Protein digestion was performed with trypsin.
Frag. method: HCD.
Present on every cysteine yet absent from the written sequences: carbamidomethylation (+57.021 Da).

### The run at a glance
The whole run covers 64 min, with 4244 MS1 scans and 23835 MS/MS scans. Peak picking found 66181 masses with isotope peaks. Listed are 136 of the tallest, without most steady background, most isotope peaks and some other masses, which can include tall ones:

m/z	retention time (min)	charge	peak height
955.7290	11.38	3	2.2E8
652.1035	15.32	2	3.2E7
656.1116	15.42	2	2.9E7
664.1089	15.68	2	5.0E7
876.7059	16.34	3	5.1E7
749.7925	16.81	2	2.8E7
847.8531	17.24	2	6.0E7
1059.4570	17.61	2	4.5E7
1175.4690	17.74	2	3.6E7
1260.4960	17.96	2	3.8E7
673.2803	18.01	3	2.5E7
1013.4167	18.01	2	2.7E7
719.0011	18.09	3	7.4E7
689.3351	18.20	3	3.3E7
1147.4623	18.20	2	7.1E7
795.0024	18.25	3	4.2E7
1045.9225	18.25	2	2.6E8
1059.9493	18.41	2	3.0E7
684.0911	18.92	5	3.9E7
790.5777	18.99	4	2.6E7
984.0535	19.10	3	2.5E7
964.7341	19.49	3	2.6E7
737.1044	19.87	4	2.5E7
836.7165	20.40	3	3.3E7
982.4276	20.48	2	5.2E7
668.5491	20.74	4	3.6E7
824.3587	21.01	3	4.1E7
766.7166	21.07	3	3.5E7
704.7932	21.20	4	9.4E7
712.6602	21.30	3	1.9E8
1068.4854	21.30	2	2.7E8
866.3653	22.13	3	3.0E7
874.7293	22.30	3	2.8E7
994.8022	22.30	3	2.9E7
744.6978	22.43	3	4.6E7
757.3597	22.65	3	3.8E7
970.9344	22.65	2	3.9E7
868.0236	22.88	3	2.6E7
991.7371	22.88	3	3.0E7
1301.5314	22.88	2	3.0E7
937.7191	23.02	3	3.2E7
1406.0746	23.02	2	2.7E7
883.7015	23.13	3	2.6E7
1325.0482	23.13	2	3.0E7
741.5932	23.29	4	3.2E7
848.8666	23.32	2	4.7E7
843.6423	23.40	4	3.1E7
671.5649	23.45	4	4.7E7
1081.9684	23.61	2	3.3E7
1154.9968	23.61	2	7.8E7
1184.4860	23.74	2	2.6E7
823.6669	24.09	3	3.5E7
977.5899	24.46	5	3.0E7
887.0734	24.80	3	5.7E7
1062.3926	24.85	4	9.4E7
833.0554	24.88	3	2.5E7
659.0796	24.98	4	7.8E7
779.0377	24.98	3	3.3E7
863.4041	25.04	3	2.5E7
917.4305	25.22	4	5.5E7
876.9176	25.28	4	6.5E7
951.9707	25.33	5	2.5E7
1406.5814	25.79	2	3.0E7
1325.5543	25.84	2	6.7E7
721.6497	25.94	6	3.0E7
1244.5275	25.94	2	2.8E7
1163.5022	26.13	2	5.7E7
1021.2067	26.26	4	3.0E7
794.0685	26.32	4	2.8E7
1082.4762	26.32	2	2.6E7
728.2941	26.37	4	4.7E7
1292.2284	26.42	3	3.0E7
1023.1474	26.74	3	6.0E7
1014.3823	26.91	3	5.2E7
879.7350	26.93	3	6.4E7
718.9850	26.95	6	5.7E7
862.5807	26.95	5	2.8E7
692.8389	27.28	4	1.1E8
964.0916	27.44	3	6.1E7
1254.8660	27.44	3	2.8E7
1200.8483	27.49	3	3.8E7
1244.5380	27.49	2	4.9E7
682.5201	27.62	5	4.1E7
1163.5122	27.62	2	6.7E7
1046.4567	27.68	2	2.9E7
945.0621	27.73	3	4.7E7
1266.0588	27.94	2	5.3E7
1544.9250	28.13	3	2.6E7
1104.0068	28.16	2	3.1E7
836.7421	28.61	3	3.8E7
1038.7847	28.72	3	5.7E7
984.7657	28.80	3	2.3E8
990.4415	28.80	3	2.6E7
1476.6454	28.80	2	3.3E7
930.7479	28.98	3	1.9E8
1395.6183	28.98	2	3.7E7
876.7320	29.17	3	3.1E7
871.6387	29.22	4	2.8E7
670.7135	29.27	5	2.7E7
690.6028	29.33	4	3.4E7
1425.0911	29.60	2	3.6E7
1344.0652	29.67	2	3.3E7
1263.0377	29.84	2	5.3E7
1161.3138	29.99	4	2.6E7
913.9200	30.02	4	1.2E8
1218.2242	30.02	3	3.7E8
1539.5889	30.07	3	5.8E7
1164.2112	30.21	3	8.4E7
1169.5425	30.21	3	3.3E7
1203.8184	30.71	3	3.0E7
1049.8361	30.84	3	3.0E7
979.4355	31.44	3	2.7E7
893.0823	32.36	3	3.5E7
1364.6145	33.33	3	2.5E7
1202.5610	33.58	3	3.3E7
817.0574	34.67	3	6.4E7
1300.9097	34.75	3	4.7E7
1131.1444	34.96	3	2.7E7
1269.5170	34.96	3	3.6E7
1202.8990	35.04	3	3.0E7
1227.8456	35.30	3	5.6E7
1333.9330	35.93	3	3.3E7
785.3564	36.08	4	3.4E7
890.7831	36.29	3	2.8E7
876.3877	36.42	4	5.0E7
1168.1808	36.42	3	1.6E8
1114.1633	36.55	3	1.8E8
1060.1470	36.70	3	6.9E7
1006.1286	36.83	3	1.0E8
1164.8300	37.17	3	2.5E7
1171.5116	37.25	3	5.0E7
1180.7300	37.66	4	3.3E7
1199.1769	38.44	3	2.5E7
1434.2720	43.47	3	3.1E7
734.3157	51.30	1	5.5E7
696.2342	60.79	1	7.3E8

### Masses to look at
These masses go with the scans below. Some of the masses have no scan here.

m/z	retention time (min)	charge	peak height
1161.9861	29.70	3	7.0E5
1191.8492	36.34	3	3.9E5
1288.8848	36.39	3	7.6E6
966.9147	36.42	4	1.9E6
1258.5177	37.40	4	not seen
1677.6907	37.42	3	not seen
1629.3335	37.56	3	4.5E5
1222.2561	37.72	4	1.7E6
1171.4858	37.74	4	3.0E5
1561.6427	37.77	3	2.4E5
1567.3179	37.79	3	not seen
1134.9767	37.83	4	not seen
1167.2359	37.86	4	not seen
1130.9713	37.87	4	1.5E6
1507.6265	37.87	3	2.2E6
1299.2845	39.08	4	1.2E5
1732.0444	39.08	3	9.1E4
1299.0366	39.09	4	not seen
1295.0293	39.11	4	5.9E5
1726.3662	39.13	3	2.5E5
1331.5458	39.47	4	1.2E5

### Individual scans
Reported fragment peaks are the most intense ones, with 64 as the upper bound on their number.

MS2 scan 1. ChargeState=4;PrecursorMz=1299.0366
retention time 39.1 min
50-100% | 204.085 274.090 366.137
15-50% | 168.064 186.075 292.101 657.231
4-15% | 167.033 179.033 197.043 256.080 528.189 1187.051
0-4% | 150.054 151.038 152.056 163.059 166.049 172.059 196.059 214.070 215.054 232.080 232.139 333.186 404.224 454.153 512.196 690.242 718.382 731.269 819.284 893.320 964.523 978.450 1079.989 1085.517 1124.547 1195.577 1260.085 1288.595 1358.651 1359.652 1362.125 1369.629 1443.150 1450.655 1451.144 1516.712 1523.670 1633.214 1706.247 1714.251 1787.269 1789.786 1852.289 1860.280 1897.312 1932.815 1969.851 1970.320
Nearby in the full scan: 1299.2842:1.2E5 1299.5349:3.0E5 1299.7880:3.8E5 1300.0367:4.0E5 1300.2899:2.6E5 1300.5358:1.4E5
Annotated peaks: y2 232.139; y3 333.186; y4 404.224; y7 718.382; y9 964.523; y10 1124.547; y11 1195.577; y12 1358.651; y14 1516.712; y18^2 978.450; oxonium HexNAc-2H2O 168.064; oxonium HexNAc-H2O 186.075; oxonium HexNAc 204.085; oxonium NeuAc-H2O 274.090; oxonium NeuAc 292.101; oxonium HexHexNAc 366.137; oxonium Hex2HexNAc 528.189; oxonium HexHexNAcNeuAc 657.231; Y0^2 1085.517; Y1^2 1187.051; Y2^2 1288.595; Y3^2 1369.629; Y4^2 1450.655; y12 M+1 1359.652
Rank 1: ITPNNNGTYACFVSNLATGR carrying about 3023 Da of N-glycan of unsettled composition
How sure: high, 90%

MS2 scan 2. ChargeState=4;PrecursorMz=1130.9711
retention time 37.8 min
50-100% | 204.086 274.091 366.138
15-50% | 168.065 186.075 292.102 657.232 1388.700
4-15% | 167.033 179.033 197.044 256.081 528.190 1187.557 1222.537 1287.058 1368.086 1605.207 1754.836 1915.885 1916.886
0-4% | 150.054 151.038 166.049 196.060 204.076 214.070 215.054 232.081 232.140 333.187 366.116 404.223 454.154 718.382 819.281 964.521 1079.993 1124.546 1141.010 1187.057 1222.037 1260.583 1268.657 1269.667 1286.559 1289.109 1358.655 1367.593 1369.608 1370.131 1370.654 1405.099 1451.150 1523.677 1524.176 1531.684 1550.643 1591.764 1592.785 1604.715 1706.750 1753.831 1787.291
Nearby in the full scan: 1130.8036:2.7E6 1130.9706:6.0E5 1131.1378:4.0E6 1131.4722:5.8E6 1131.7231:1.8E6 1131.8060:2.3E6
Annotated peaks: y2 232.140; y3 333.187; y4 404.223; y7 718.382; y9 964.521; y10 1124.546; y12 1358.655; oxonium HexNAc-2H2O 168.065; oxonium HexNAc-H2O 186.075; oxonium HexNAc 204.086; oxonium NeuAc-H2O 274.091; oxonium NeuAc 292.102; oxonium HexHexNAc 366.138; oxonium Hex2HexNAc 528.190; oxonium HexHexNAcNeuAc 657.232; Y1^2 1187.057; Y3^2 1369.608; Y5^2 1531.684; Y1^2 M+1 1187.557
Rank 1: ITPNNN[+2350.8304]GTYACFVSNLATGR
How sure: high, 90%

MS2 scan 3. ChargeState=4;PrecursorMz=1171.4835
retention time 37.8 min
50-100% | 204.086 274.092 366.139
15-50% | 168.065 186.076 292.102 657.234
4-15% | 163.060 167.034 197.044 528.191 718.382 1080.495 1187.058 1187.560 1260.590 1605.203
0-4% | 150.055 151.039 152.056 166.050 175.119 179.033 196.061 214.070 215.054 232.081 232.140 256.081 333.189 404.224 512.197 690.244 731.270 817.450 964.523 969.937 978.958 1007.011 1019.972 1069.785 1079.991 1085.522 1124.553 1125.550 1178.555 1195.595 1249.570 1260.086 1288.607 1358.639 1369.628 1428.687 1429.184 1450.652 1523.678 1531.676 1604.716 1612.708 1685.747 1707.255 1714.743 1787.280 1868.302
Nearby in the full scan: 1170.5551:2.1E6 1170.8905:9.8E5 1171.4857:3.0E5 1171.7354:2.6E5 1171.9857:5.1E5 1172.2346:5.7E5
Annotated peaks: y1 175.119; y2 232.140; y3 333.189; y4 404.224; y7 718.382; y8 817.450; y9 964.523; y10 1124.553; y11 1195.595; y12 1358.639; y11-17 1178.555; y18-17^2 969.937; y19-18^2 1019.972; oxonium HexNAc-2H2O 168.065; oxonium HexNAc-H2O 186.076; oxonium HexNAc 204.086; oxonium NeuAc-H2O 274.092; oxonium NeuAc 292.102; oxonium HexHexNAc 366.139; oxonium HexHexNAcFuc 512.197; oxonium Hex2HexNAc 528.191; oxonium HexHexNAcNeuAc 657.234; Y0^2 1085.522; Y1^2 1187.058; Y1+Fuc^2 1260.086; Y2^2 1288.607; Y3^2 1369.628; Y4^2 1450.652; Y5^2 1531.676; y10 M+1 1125.550; Y1^2 M+1 1187.560; Y1+Fuc^2 M+1 1260.590
Rank 1: ITPNNN[+2512.8832]GTYACFVSNLATGR
How sure: high, 90%

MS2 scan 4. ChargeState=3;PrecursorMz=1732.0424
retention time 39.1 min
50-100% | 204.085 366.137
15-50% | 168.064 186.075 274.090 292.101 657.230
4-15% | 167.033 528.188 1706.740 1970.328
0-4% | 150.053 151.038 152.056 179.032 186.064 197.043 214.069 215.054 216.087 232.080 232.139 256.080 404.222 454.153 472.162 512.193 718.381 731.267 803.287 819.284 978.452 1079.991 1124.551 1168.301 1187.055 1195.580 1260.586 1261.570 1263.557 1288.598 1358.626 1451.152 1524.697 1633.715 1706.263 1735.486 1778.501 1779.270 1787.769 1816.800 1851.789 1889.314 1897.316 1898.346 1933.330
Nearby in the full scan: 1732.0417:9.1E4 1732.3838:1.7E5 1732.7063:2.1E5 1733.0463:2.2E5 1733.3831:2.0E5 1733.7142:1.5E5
Annotated peaks: y2 232.139; y4 404.222; y7 718.381; y10 1124.551; y11 1195.580; y12 1358.626; y18^2 978.452; oxonium HexNAc-2H2O 168.064; oxonium HexNAc-H2O 186.075; oxonium HexNAc 204.085; oxonium NeuAc-H2O 274.090; oxonium NeuAc 292.101; oxonium HexHexNAc 366.137; oxonium HexHexNAcFuc 512.193; oxonium Hex2HexNAc 528.188; oxonium HexHexNAcNeuAc 657.230; Y1^2 1187.055; Y2^2 1288.598
Rank 1: ITPNNNGTYACFVSNLATGR plus an N-glycan near 3024 Da; its composition is open
How sure: high, 90%

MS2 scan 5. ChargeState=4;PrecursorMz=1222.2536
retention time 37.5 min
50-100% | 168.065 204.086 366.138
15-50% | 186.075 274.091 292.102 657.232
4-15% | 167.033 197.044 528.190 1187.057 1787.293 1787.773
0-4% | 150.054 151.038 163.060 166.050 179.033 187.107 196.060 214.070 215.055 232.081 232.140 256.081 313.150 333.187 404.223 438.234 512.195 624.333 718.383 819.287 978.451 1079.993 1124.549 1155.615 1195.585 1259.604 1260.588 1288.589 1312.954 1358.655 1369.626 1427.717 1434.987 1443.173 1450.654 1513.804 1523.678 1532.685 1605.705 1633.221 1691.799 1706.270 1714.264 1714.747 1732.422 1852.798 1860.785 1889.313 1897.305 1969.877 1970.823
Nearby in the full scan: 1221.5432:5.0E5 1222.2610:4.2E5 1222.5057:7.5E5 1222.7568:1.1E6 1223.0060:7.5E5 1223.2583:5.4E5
Annotated peaks: y2 232.140; y3 333.187; y4 404.223; y7 718.383; y10 1124.549; y11 1195.585; y12 1358.655; y18^2 978.451; oxonium HexNAc-2H2O 168.065; oxonium HexNAc-H2O 186.075; oxonium HexNAc 204.086; oxonium NeuAc-H2O 274.091; oxonium NeuAc 292.102; oxonium HexHexNAc 366.138; oxonium HexHexNAcFuc 512.195; oxonium Hex2HexNAc 528.190; oxonium HexHexNAcNeuAc 657.232; Y1^2 1187.057; Y2^2 1288.589; Y3^2 1369.626; Y4^2 1450.654; int VS 187.107; int TPN 313.150
Rank 1: ITPNNN[+2715.9626]GTYACFVSNLATGR
How sure: high, 90%

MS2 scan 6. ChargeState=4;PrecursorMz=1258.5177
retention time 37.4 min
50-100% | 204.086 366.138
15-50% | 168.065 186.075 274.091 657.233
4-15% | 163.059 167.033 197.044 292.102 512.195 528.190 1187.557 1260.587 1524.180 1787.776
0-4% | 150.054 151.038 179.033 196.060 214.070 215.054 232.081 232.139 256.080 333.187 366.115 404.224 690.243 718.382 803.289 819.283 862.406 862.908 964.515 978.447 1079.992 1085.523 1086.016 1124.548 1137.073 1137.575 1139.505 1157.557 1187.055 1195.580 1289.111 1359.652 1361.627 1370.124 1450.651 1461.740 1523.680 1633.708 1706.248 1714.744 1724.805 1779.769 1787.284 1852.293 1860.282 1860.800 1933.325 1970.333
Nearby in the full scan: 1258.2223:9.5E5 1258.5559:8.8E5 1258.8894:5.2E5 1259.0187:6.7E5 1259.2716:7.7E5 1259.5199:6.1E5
Annotated peaks: y2 232.139; y3 333.187; y4 404.224; y7 718.382; y9 964.515; y10 1124.548; y11 1195.580; y18^2 978.447; oxonium HexNAc-2H2O 168.065; oxonium HexNAc-H2O 186.075; oxonium HexNAc 204.086; oxonium NeuAc-H2O 274.091; oxonium NeuAc 292.102; oxonium HexHexNAc 366.138; oxonium Hex2HexNAc 528.190; oxonium HexHexNAcNeuAc 657.233; Y0^2 1085.523; Y1^2 1187.055; Y4^2 1450.651; Y0^2 M+1 1086.016; Y1^2 M+1 1187.557
Rank 1: ITPNNNGTYACFVSNLATGR with an N-glycan of about 2861 Da, composition not settled
How sure: high, 90%

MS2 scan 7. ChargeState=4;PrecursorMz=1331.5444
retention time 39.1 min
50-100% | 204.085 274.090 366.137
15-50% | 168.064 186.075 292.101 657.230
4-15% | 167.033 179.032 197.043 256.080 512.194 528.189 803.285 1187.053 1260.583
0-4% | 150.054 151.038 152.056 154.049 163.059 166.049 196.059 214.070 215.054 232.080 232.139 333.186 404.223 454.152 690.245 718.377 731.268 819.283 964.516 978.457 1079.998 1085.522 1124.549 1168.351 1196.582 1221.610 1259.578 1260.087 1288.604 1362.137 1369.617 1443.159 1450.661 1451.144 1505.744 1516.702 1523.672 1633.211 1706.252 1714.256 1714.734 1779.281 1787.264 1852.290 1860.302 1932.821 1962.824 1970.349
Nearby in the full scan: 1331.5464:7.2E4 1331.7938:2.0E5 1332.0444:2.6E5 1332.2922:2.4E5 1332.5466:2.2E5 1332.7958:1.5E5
Annotated peaks: y2 232.139; y3 333.186; y4 404.223; y7 718.377; y9 964.516; y10 1124.549; y14 1516.702; y18^2 978.457; oxonium HexNAc-2H2O 168.064; oxonium HexNAc-H2O 186.075; oxonium HexNAc 204.085; oxonium NeuAc-H2O 274.090; oxonium NeuAc 292.101; oxonium HexHexNAc 366.137; oxonium HexHexNAcFuc 512.194; oxonium Hex2HexNAc 528.189; oxonium HexHexNAcNeuAc 657.230; Y0^2 1085.522; Y1^2 1187.053; Y1+Fuc^2 1260.087; Y2^2 1288.604; Y3^2 1369.617; Y4^2 1450.661; Y1+Fuc^2 M+1 1260.583
Rank 1: ITPNNNGTYACFVSNLATGR, glycosylated (about 3153 Da of glycan, composition uncertain)
How sure: high, 90%

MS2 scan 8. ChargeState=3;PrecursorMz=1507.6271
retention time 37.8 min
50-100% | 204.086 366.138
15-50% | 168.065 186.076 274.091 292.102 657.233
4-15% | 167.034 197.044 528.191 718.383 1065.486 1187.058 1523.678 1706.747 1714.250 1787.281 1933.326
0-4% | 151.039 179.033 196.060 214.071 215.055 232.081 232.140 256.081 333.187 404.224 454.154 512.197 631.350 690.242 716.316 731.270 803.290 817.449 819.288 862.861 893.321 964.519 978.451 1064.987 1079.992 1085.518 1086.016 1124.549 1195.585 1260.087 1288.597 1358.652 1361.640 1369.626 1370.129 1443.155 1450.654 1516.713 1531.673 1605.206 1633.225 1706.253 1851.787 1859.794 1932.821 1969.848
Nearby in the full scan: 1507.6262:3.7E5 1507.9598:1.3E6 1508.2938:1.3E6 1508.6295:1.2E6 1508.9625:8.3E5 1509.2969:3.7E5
Annotated peaks: y2 232.140; y3 333.187; y4 404.224; y6 631.350; y7 718.383; y8 817.449; y9 964.519; y10 1124.549; y11 1195.585; y12 1358.652; y14 1516.713; y18^2 978.451; oxonium HexNAc-2H2O 168.065; oxonium HexNAc-H2O 186.076; oxonium HexNAc 204.086; oxonium NeuAc-H2O 274.091; oxonium NeuAc 292.102; oxonium HexHexNAc 366.138; oxonium HexHexNAcFuc 512.197; oxonium Hex2HexNAc 528.191; oxonium HexHexNAcNeuAc 657.233; Y0^2 1085.518; Y1^2 1187.058; Y1+Fuc^2 1260.087; Y2^2 1288.597; Y3^2 1369.626; Y4^2 1450.654; Y5^2 1531.673; Y0^2 M+1 1086.016; Y3^2 M+1 1370.129
Rank 1: ITPNNN[+2350.8304]GTYACFVSNLATGR
How sure: high, 90%

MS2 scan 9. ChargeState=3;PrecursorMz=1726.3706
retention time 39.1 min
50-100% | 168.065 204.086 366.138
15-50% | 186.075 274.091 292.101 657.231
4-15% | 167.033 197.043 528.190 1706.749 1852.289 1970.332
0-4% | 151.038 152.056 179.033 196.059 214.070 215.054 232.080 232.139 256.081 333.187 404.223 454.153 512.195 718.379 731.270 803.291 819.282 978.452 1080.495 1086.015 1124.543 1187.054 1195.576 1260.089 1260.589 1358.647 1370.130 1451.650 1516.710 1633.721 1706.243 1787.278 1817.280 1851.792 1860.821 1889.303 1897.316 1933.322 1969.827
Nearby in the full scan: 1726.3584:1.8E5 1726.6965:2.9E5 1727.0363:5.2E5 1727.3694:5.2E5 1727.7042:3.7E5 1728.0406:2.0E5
Annotated peaks: y2 232.139; y3 333.187; y4 404.223; y7 718.379; y10 1124.543; y11 1195.576; y12 1358.647; y14 1516.710; y18^2 978.452; oxonium HexNAc-2H2O 168.065; oxonium HexNAc-H2O 186.075; oxonium HexNAc 204.086; oxonium NeuAc-H2O 274.091; oxonium NeuAc 292.101; oxonium HexHexNAc 366.138; oxonium HexHexNAcFuc 512.195; oxonium Hex2HexNAc 528.190; oxonium HexHexNAcNeuAc 657.231; Y1^2 1187.054; Y1+Fuc^2 1260.089
Rank 1: ITPNNN[+3007.0580]GTYACFVSNLATGR
How sure: high, 90%

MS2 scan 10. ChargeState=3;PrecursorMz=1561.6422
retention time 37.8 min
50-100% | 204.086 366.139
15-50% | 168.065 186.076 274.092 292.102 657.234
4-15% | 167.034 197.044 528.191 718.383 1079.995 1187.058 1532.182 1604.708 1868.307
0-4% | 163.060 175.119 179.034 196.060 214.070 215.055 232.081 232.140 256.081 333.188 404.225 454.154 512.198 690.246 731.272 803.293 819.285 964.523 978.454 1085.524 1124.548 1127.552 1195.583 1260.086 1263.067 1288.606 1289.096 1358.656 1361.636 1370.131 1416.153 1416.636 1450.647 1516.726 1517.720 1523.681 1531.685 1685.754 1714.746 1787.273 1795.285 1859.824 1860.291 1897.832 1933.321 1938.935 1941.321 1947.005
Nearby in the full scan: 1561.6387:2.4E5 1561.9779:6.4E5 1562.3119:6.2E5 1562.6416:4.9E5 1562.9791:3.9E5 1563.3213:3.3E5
Annotated peaks: y1 175.119; y2 232.140; y3 333.188; y4 404.225; y7 718.383; y9 964.523; y10 1124.548; y11 1195.583; y12 1358.656; y14 1516.726; y18^2 978.454; oxonium HexNAc-2H2O 168.065; oxonium HexNAc-H2O 186.076; oxonium HexNAc 204.086; oxonium NeuAc-H2O 274.092; oxonium NeuAc 292.102; oxonium HexHexNAc 366.139; oxonium HexHexNAcFuc 512.198; oxonium Hex2HexNAc 528.191; oxonium HexHexNAcNeuAc 657.234; Y0^2 1085.524; Y1^2 1187.058; Y1+Fuc^2 1260.086; Y2^2 1288.606; Y2+Fuc^2 1361.636; Y4^2 1450.647; Y5^2 1531.685; y14 M+1 1517.720; Y5^2 M+1 1532.182
Rank 1: ITPNNN[+2512.8832]GTYACFVSNLATGR
How sure: high, 90%

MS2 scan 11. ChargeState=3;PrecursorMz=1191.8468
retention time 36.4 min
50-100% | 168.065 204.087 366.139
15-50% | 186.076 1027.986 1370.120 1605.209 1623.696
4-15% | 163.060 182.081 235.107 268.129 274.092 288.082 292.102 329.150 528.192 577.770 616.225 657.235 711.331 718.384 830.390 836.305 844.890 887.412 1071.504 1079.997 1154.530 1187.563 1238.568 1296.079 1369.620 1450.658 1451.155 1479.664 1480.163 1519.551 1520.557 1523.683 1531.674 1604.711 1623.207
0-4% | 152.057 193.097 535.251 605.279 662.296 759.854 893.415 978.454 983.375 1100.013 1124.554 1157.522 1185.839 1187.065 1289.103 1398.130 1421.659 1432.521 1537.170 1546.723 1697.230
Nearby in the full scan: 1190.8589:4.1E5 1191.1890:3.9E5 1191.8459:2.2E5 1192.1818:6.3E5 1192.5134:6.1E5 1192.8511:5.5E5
Annotated peaks: y7 718.384; y10 1124.554; y18^2 978.454; b7 711.331; oxonium HexNAc-2H2O 168.065; oxonium HexNAc-H2O 186.076; oxonium HexNAc 204.087; oxonium HexHexNAc 366.139; oxonium Hex2HexNAc 528.192; Y1^2 1187.065; Y3^2 1369.620; Y4^2 1450.658; Y5^2 1531.674; int YA 235.107; Y1^2 M+1 1187.563; Y3^2 M+1 1370.120; Y4^2 M+1 1451.155
Rank 1: ITPNNNGTYACFVSNLATGR carrying about 1403 Da of N-glycan of unsettled composition
How sure: high, 90%

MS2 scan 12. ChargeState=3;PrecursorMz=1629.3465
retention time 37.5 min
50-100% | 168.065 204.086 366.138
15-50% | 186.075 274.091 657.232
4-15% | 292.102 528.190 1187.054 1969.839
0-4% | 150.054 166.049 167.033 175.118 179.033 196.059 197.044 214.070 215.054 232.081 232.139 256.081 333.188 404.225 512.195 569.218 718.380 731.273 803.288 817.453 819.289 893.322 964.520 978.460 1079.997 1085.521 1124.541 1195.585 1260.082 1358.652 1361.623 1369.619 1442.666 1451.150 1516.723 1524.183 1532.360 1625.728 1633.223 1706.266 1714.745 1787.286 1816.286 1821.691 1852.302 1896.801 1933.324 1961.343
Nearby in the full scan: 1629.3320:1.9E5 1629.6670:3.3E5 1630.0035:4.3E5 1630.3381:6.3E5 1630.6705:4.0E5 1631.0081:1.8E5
Annotated peaks: y1 175.118; y2 232.139; y3 333.188; y4 404.225; y7 718.380; y8 817.453; y9 964.520; y10 1124.541; y11 1195.585; y12 1358.652; y14 1516.723; y18^2 978.460; y13-17 1442.666; oxonium HexNAc-2H2O 168.065; oxonium HexNAc-H2O 186.075; oxonium HexNAc 204.086; oxonium NeuAc-H2O 274.091; oxonium NeuAc 292.102; oxonium HexHexNAc 366.138; oxonium HexHexNAcFuc 512.195; oxonium Hex2HexNAc 528.190; oxonium HexHexNAcNeuAc 657.232; Y0^2 1085.521; Y1^2 1187.054; Y1+Fuc^2 1260.082; Y2+Fuc^2 1361.623; Y3^2 1369.619
Rank 1: ITPNNN[+2715.9626]GTYACFVSNLATGR
How sure: high, 90%

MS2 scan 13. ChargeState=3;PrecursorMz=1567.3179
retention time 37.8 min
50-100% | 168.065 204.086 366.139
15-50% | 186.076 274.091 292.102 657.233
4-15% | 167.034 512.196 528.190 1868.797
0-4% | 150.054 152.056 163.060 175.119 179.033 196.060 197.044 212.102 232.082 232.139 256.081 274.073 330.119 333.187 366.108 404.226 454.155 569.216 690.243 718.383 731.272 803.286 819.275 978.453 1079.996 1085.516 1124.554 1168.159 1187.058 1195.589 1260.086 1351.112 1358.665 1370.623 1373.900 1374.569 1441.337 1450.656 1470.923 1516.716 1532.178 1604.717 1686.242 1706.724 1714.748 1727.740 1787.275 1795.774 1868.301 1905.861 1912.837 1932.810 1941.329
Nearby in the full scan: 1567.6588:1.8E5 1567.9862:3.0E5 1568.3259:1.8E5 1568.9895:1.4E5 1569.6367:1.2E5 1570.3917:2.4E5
Annotated peaks: y1 175.119; y2 232.139; y3 333.187; y4 404.226; y7 718.383; y10 1124.554; y11 1195.589; y12 1358.665; y14 1516.716; y18^2 978.453; oxonium HexNAc-2H2O 168.065; oxonium HexNAc-H2O 186.076; oxonium HexNAc 204.086; oxonium NeuAc-H2O 274.091; oxonium NeuAc 292.102; oxonium HexHexNAc 366.139; oxonium HexHexNAcFuc 512.196; oxonium Hex2HexNAc 528.190; oxonium HexHexNAcNeuAc 657.233; Y0^2 1085.516; Y1^2 1187.058; Y1+Fuc^2 1260.086; Y4^2 1450.656; int PN 212.102
Rank 1: ITPNNNGTYACFVSNLATGR with an N-glycan of about 2530 Da, composition not settled
How sure: high, 90%

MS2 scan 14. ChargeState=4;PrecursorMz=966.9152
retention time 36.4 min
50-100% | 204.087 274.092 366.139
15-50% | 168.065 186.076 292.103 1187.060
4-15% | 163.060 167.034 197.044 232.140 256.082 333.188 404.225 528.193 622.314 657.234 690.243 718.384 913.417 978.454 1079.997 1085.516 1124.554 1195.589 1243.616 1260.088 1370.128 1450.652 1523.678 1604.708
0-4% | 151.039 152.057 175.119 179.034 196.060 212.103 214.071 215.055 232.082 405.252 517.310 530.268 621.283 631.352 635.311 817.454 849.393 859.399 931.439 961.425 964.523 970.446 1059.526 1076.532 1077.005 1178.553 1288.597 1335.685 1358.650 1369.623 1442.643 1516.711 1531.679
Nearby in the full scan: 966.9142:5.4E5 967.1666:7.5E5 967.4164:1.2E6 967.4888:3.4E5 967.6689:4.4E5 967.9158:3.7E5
Annotated peaks: y1 175.119; y2 232.140; y3 333.188; y4 404.225; y5 517.310; y6 631.352; y7 718.384; y8 817.454; y9 964.523; y10 1124.554; y11 1195.589; y12 1358.650; y14 1516.711; y18^2 978.454; y11-17 1178.553; oxonium HexNAc-2H2O 168.065; oxonium HexNAc-H2O 186.076; oxonium HexNAc 204.087; oxonium NeuAc-H2O 274.092; oxonium NeuAc 292.103; oxonium HexHexNAc 366.139; oxonium Hex2HexNAc 528.193; oxonium HexHexNAcNeuAc 657.234; Y2^3 859.399; Y3^3 913.417; Y0^2 1085.516; Y1^2 1187.060; Y1+Fuc^2 1260.088; Y2^2 1288.597; Y3^2 1369.623; Y4^2 1450.652; Y5^2 1531.679; int PN 212.103; Y3^2 M+1 1370.128
Rank 1: ITPNNN[+1694.6027]GTYACFVSNLATGR
How sure: high, 90%

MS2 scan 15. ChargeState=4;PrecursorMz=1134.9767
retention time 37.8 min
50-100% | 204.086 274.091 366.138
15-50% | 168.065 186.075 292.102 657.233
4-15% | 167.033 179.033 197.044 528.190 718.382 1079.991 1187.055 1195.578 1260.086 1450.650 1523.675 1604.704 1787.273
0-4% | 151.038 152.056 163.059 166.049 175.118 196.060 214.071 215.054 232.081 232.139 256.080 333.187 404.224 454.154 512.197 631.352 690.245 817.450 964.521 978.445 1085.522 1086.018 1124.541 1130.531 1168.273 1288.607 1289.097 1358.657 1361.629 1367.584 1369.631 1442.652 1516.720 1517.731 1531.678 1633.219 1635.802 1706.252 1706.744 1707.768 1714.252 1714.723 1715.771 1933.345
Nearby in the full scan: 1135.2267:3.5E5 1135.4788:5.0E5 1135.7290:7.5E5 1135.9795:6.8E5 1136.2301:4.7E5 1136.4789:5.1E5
Annotated peaks: y1 175.118; y2 232.139; y3 333.187; y4 404.224; y6 631.352; y7 718.382; y8 817.450; y9 964.521; y10 1124.541; y11 1195.578; y12 1358.657; y14 1516.720; y18^2 978.445; y13-17 1442.652; oxonium HexNAc-2H2O 168.065; oxonium HexNAc-H2O 186.075; oxonium HexNAc 204.086; oxonium NeuAc-H2O 274.091; oxonium NeuAc 292.102; oxonium HexHexNAc 366.138; oxonium Hex2HexNAc 528.190; oxonium HexHexNAcNeuAc 657.233; Y0^2 1085.522; Y1^2 1187.055; Y2^2 1288.607; Y3^2 1369.631; Y4^2 1450.650; Y5^2 1531.678; Y0^2 M+1 1086.018; Y2^2 M+1 1289.097; y14 M+1 1517.731
Rank 1: ITPNNNGTYACFVSNLATGR, glycosylated (about 2367 Da of glycan, composition uncertain)
How sure: high, 90%

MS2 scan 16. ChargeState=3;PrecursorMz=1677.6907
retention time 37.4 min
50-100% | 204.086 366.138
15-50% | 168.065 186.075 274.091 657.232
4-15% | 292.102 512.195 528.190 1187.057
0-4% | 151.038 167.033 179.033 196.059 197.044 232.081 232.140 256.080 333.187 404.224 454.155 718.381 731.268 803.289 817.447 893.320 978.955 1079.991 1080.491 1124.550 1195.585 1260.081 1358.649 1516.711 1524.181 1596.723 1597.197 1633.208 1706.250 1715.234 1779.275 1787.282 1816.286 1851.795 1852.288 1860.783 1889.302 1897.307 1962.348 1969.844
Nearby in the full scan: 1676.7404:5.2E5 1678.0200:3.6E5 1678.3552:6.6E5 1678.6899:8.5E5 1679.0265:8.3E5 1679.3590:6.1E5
Annotated peaks: none made
Rank 1: none found

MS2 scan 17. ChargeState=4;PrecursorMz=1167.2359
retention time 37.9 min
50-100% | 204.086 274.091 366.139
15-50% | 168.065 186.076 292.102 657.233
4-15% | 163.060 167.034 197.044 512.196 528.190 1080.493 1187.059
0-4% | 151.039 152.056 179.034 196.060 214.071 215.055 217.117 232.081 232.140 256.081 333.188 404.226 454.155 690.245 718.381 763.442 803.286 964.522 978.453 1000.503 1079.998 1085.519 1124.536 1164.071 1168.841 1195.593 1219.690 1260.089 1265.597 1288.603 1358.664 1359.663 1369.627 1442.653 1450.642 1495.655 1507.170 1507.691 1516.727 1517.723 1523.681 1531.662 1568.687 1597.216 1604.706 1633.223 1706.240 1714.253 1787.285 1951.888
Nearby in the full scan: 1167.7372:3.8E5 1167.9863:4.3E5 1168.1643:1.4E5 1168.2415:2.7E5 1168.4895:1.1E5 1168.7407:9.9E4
Annotated peaks: y2 232.140; y3 333.188; y4 404.226; y7 718.381; y9 964.522; y10 1124.536; y11 1195.593; y12 1358.664; y14 1516.727; y18^2 978.453; y13-17 1442.653; oxonium HexNAc-2H2O 168.065; oxonium HexNAc-H2O 186.076; oxonium HexNAc 204.086; oxonium NeuAc-H2O 274.091; oxonium NeuAc 292.102; oxonium HexHexNAc 366.139; oxonium Hex2HexNAc 528.190; oxonium HexHexNAcNeuAc 657.233; Y0^2 1085.519; Y1^2 1187.059; Y2^2 1288.603; Y3^2 1369.627; Y4^2 1450.642; Y5^2 1531.662; y12 M+1 1359.663; y14 M+1 1517.723
Rank 1: ITPNNNGTYACFVSNLATGR carrying about 2496 Da of N-glycan of unsettled composition
How sure: high, 90%

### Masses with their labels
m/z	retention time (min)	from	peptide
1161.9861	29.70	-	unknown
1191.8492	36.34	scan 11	ITPNNNGTYACFVSNLATGR plus an N-glycan near 1403 Da; its composition is open
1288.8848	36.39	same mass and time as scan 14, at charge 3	ITPNNN[+1694.6027]GTYACFVSNLATGR
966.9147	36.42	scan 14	ITPNNN[+1694.6027]GTYACFVSNLATGR
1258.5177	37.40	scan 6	ITPNNNGTYACFVSNLATGR carrying about 2861 Da of N-glycan of unsettled composition
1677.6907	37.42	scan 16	unknown
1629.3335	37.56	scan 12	ITPNNN[+2715.9626]GTYACFVSNLATGR
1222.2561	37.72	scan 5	ITPNNN[+2715.9626]GTYACFVSNLATGR
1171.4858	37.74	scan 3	ITPNNN[+2512.8832]GTYACFVSNLATGR
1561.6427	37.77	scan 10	ITPNNN[+2512.8832]GTYACFVSNLATGR
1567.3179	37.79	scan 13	ITPNNNGTYACFVSNLATGR, glycosylated (about 2530 Da of glycan, composition uncertain)
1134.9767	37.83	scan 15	ITPNNNGTYACFVSNLATGR, glycosylated (about 2367 Da of glycan, composition uncertain)
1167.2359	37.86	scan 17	ITPNNNGTYACFVSNLATGR plus an N-glycan near 2496 Da; its composition is open
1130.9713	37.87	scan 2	ITPNNN[+2350.8304]GTYACFVSNLATGR
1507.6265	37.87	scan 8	ITPNNN[+2350.8304]GTYACFVSNLATGR
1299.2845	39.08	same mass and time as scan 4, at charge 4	ITPNNNGTYACFVSNLATGR carrying about 3024 Da of N-glycan of unsettled composition
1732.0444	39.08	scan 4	ITPNNNGTYACFVSNLATGR, glycosylated (about 3024 Da of glycan, composition uncertain)
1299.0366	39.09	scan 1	ITPNNNGTYACFVSNLATGR plus an N-glycan near 3023 Da; its composition is open
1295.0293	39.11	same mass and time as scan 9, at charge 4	ITPNNN[+3007.0580]GTYACFVSNLATGR
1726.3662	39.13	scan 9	ITPNNN[+3007.0580]GTYACFVSNLATGR
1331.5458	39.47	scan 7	ITPNNNGTYACFVSNLATGR, glycosylated (about 3153 Da of glycan, composition uncertain)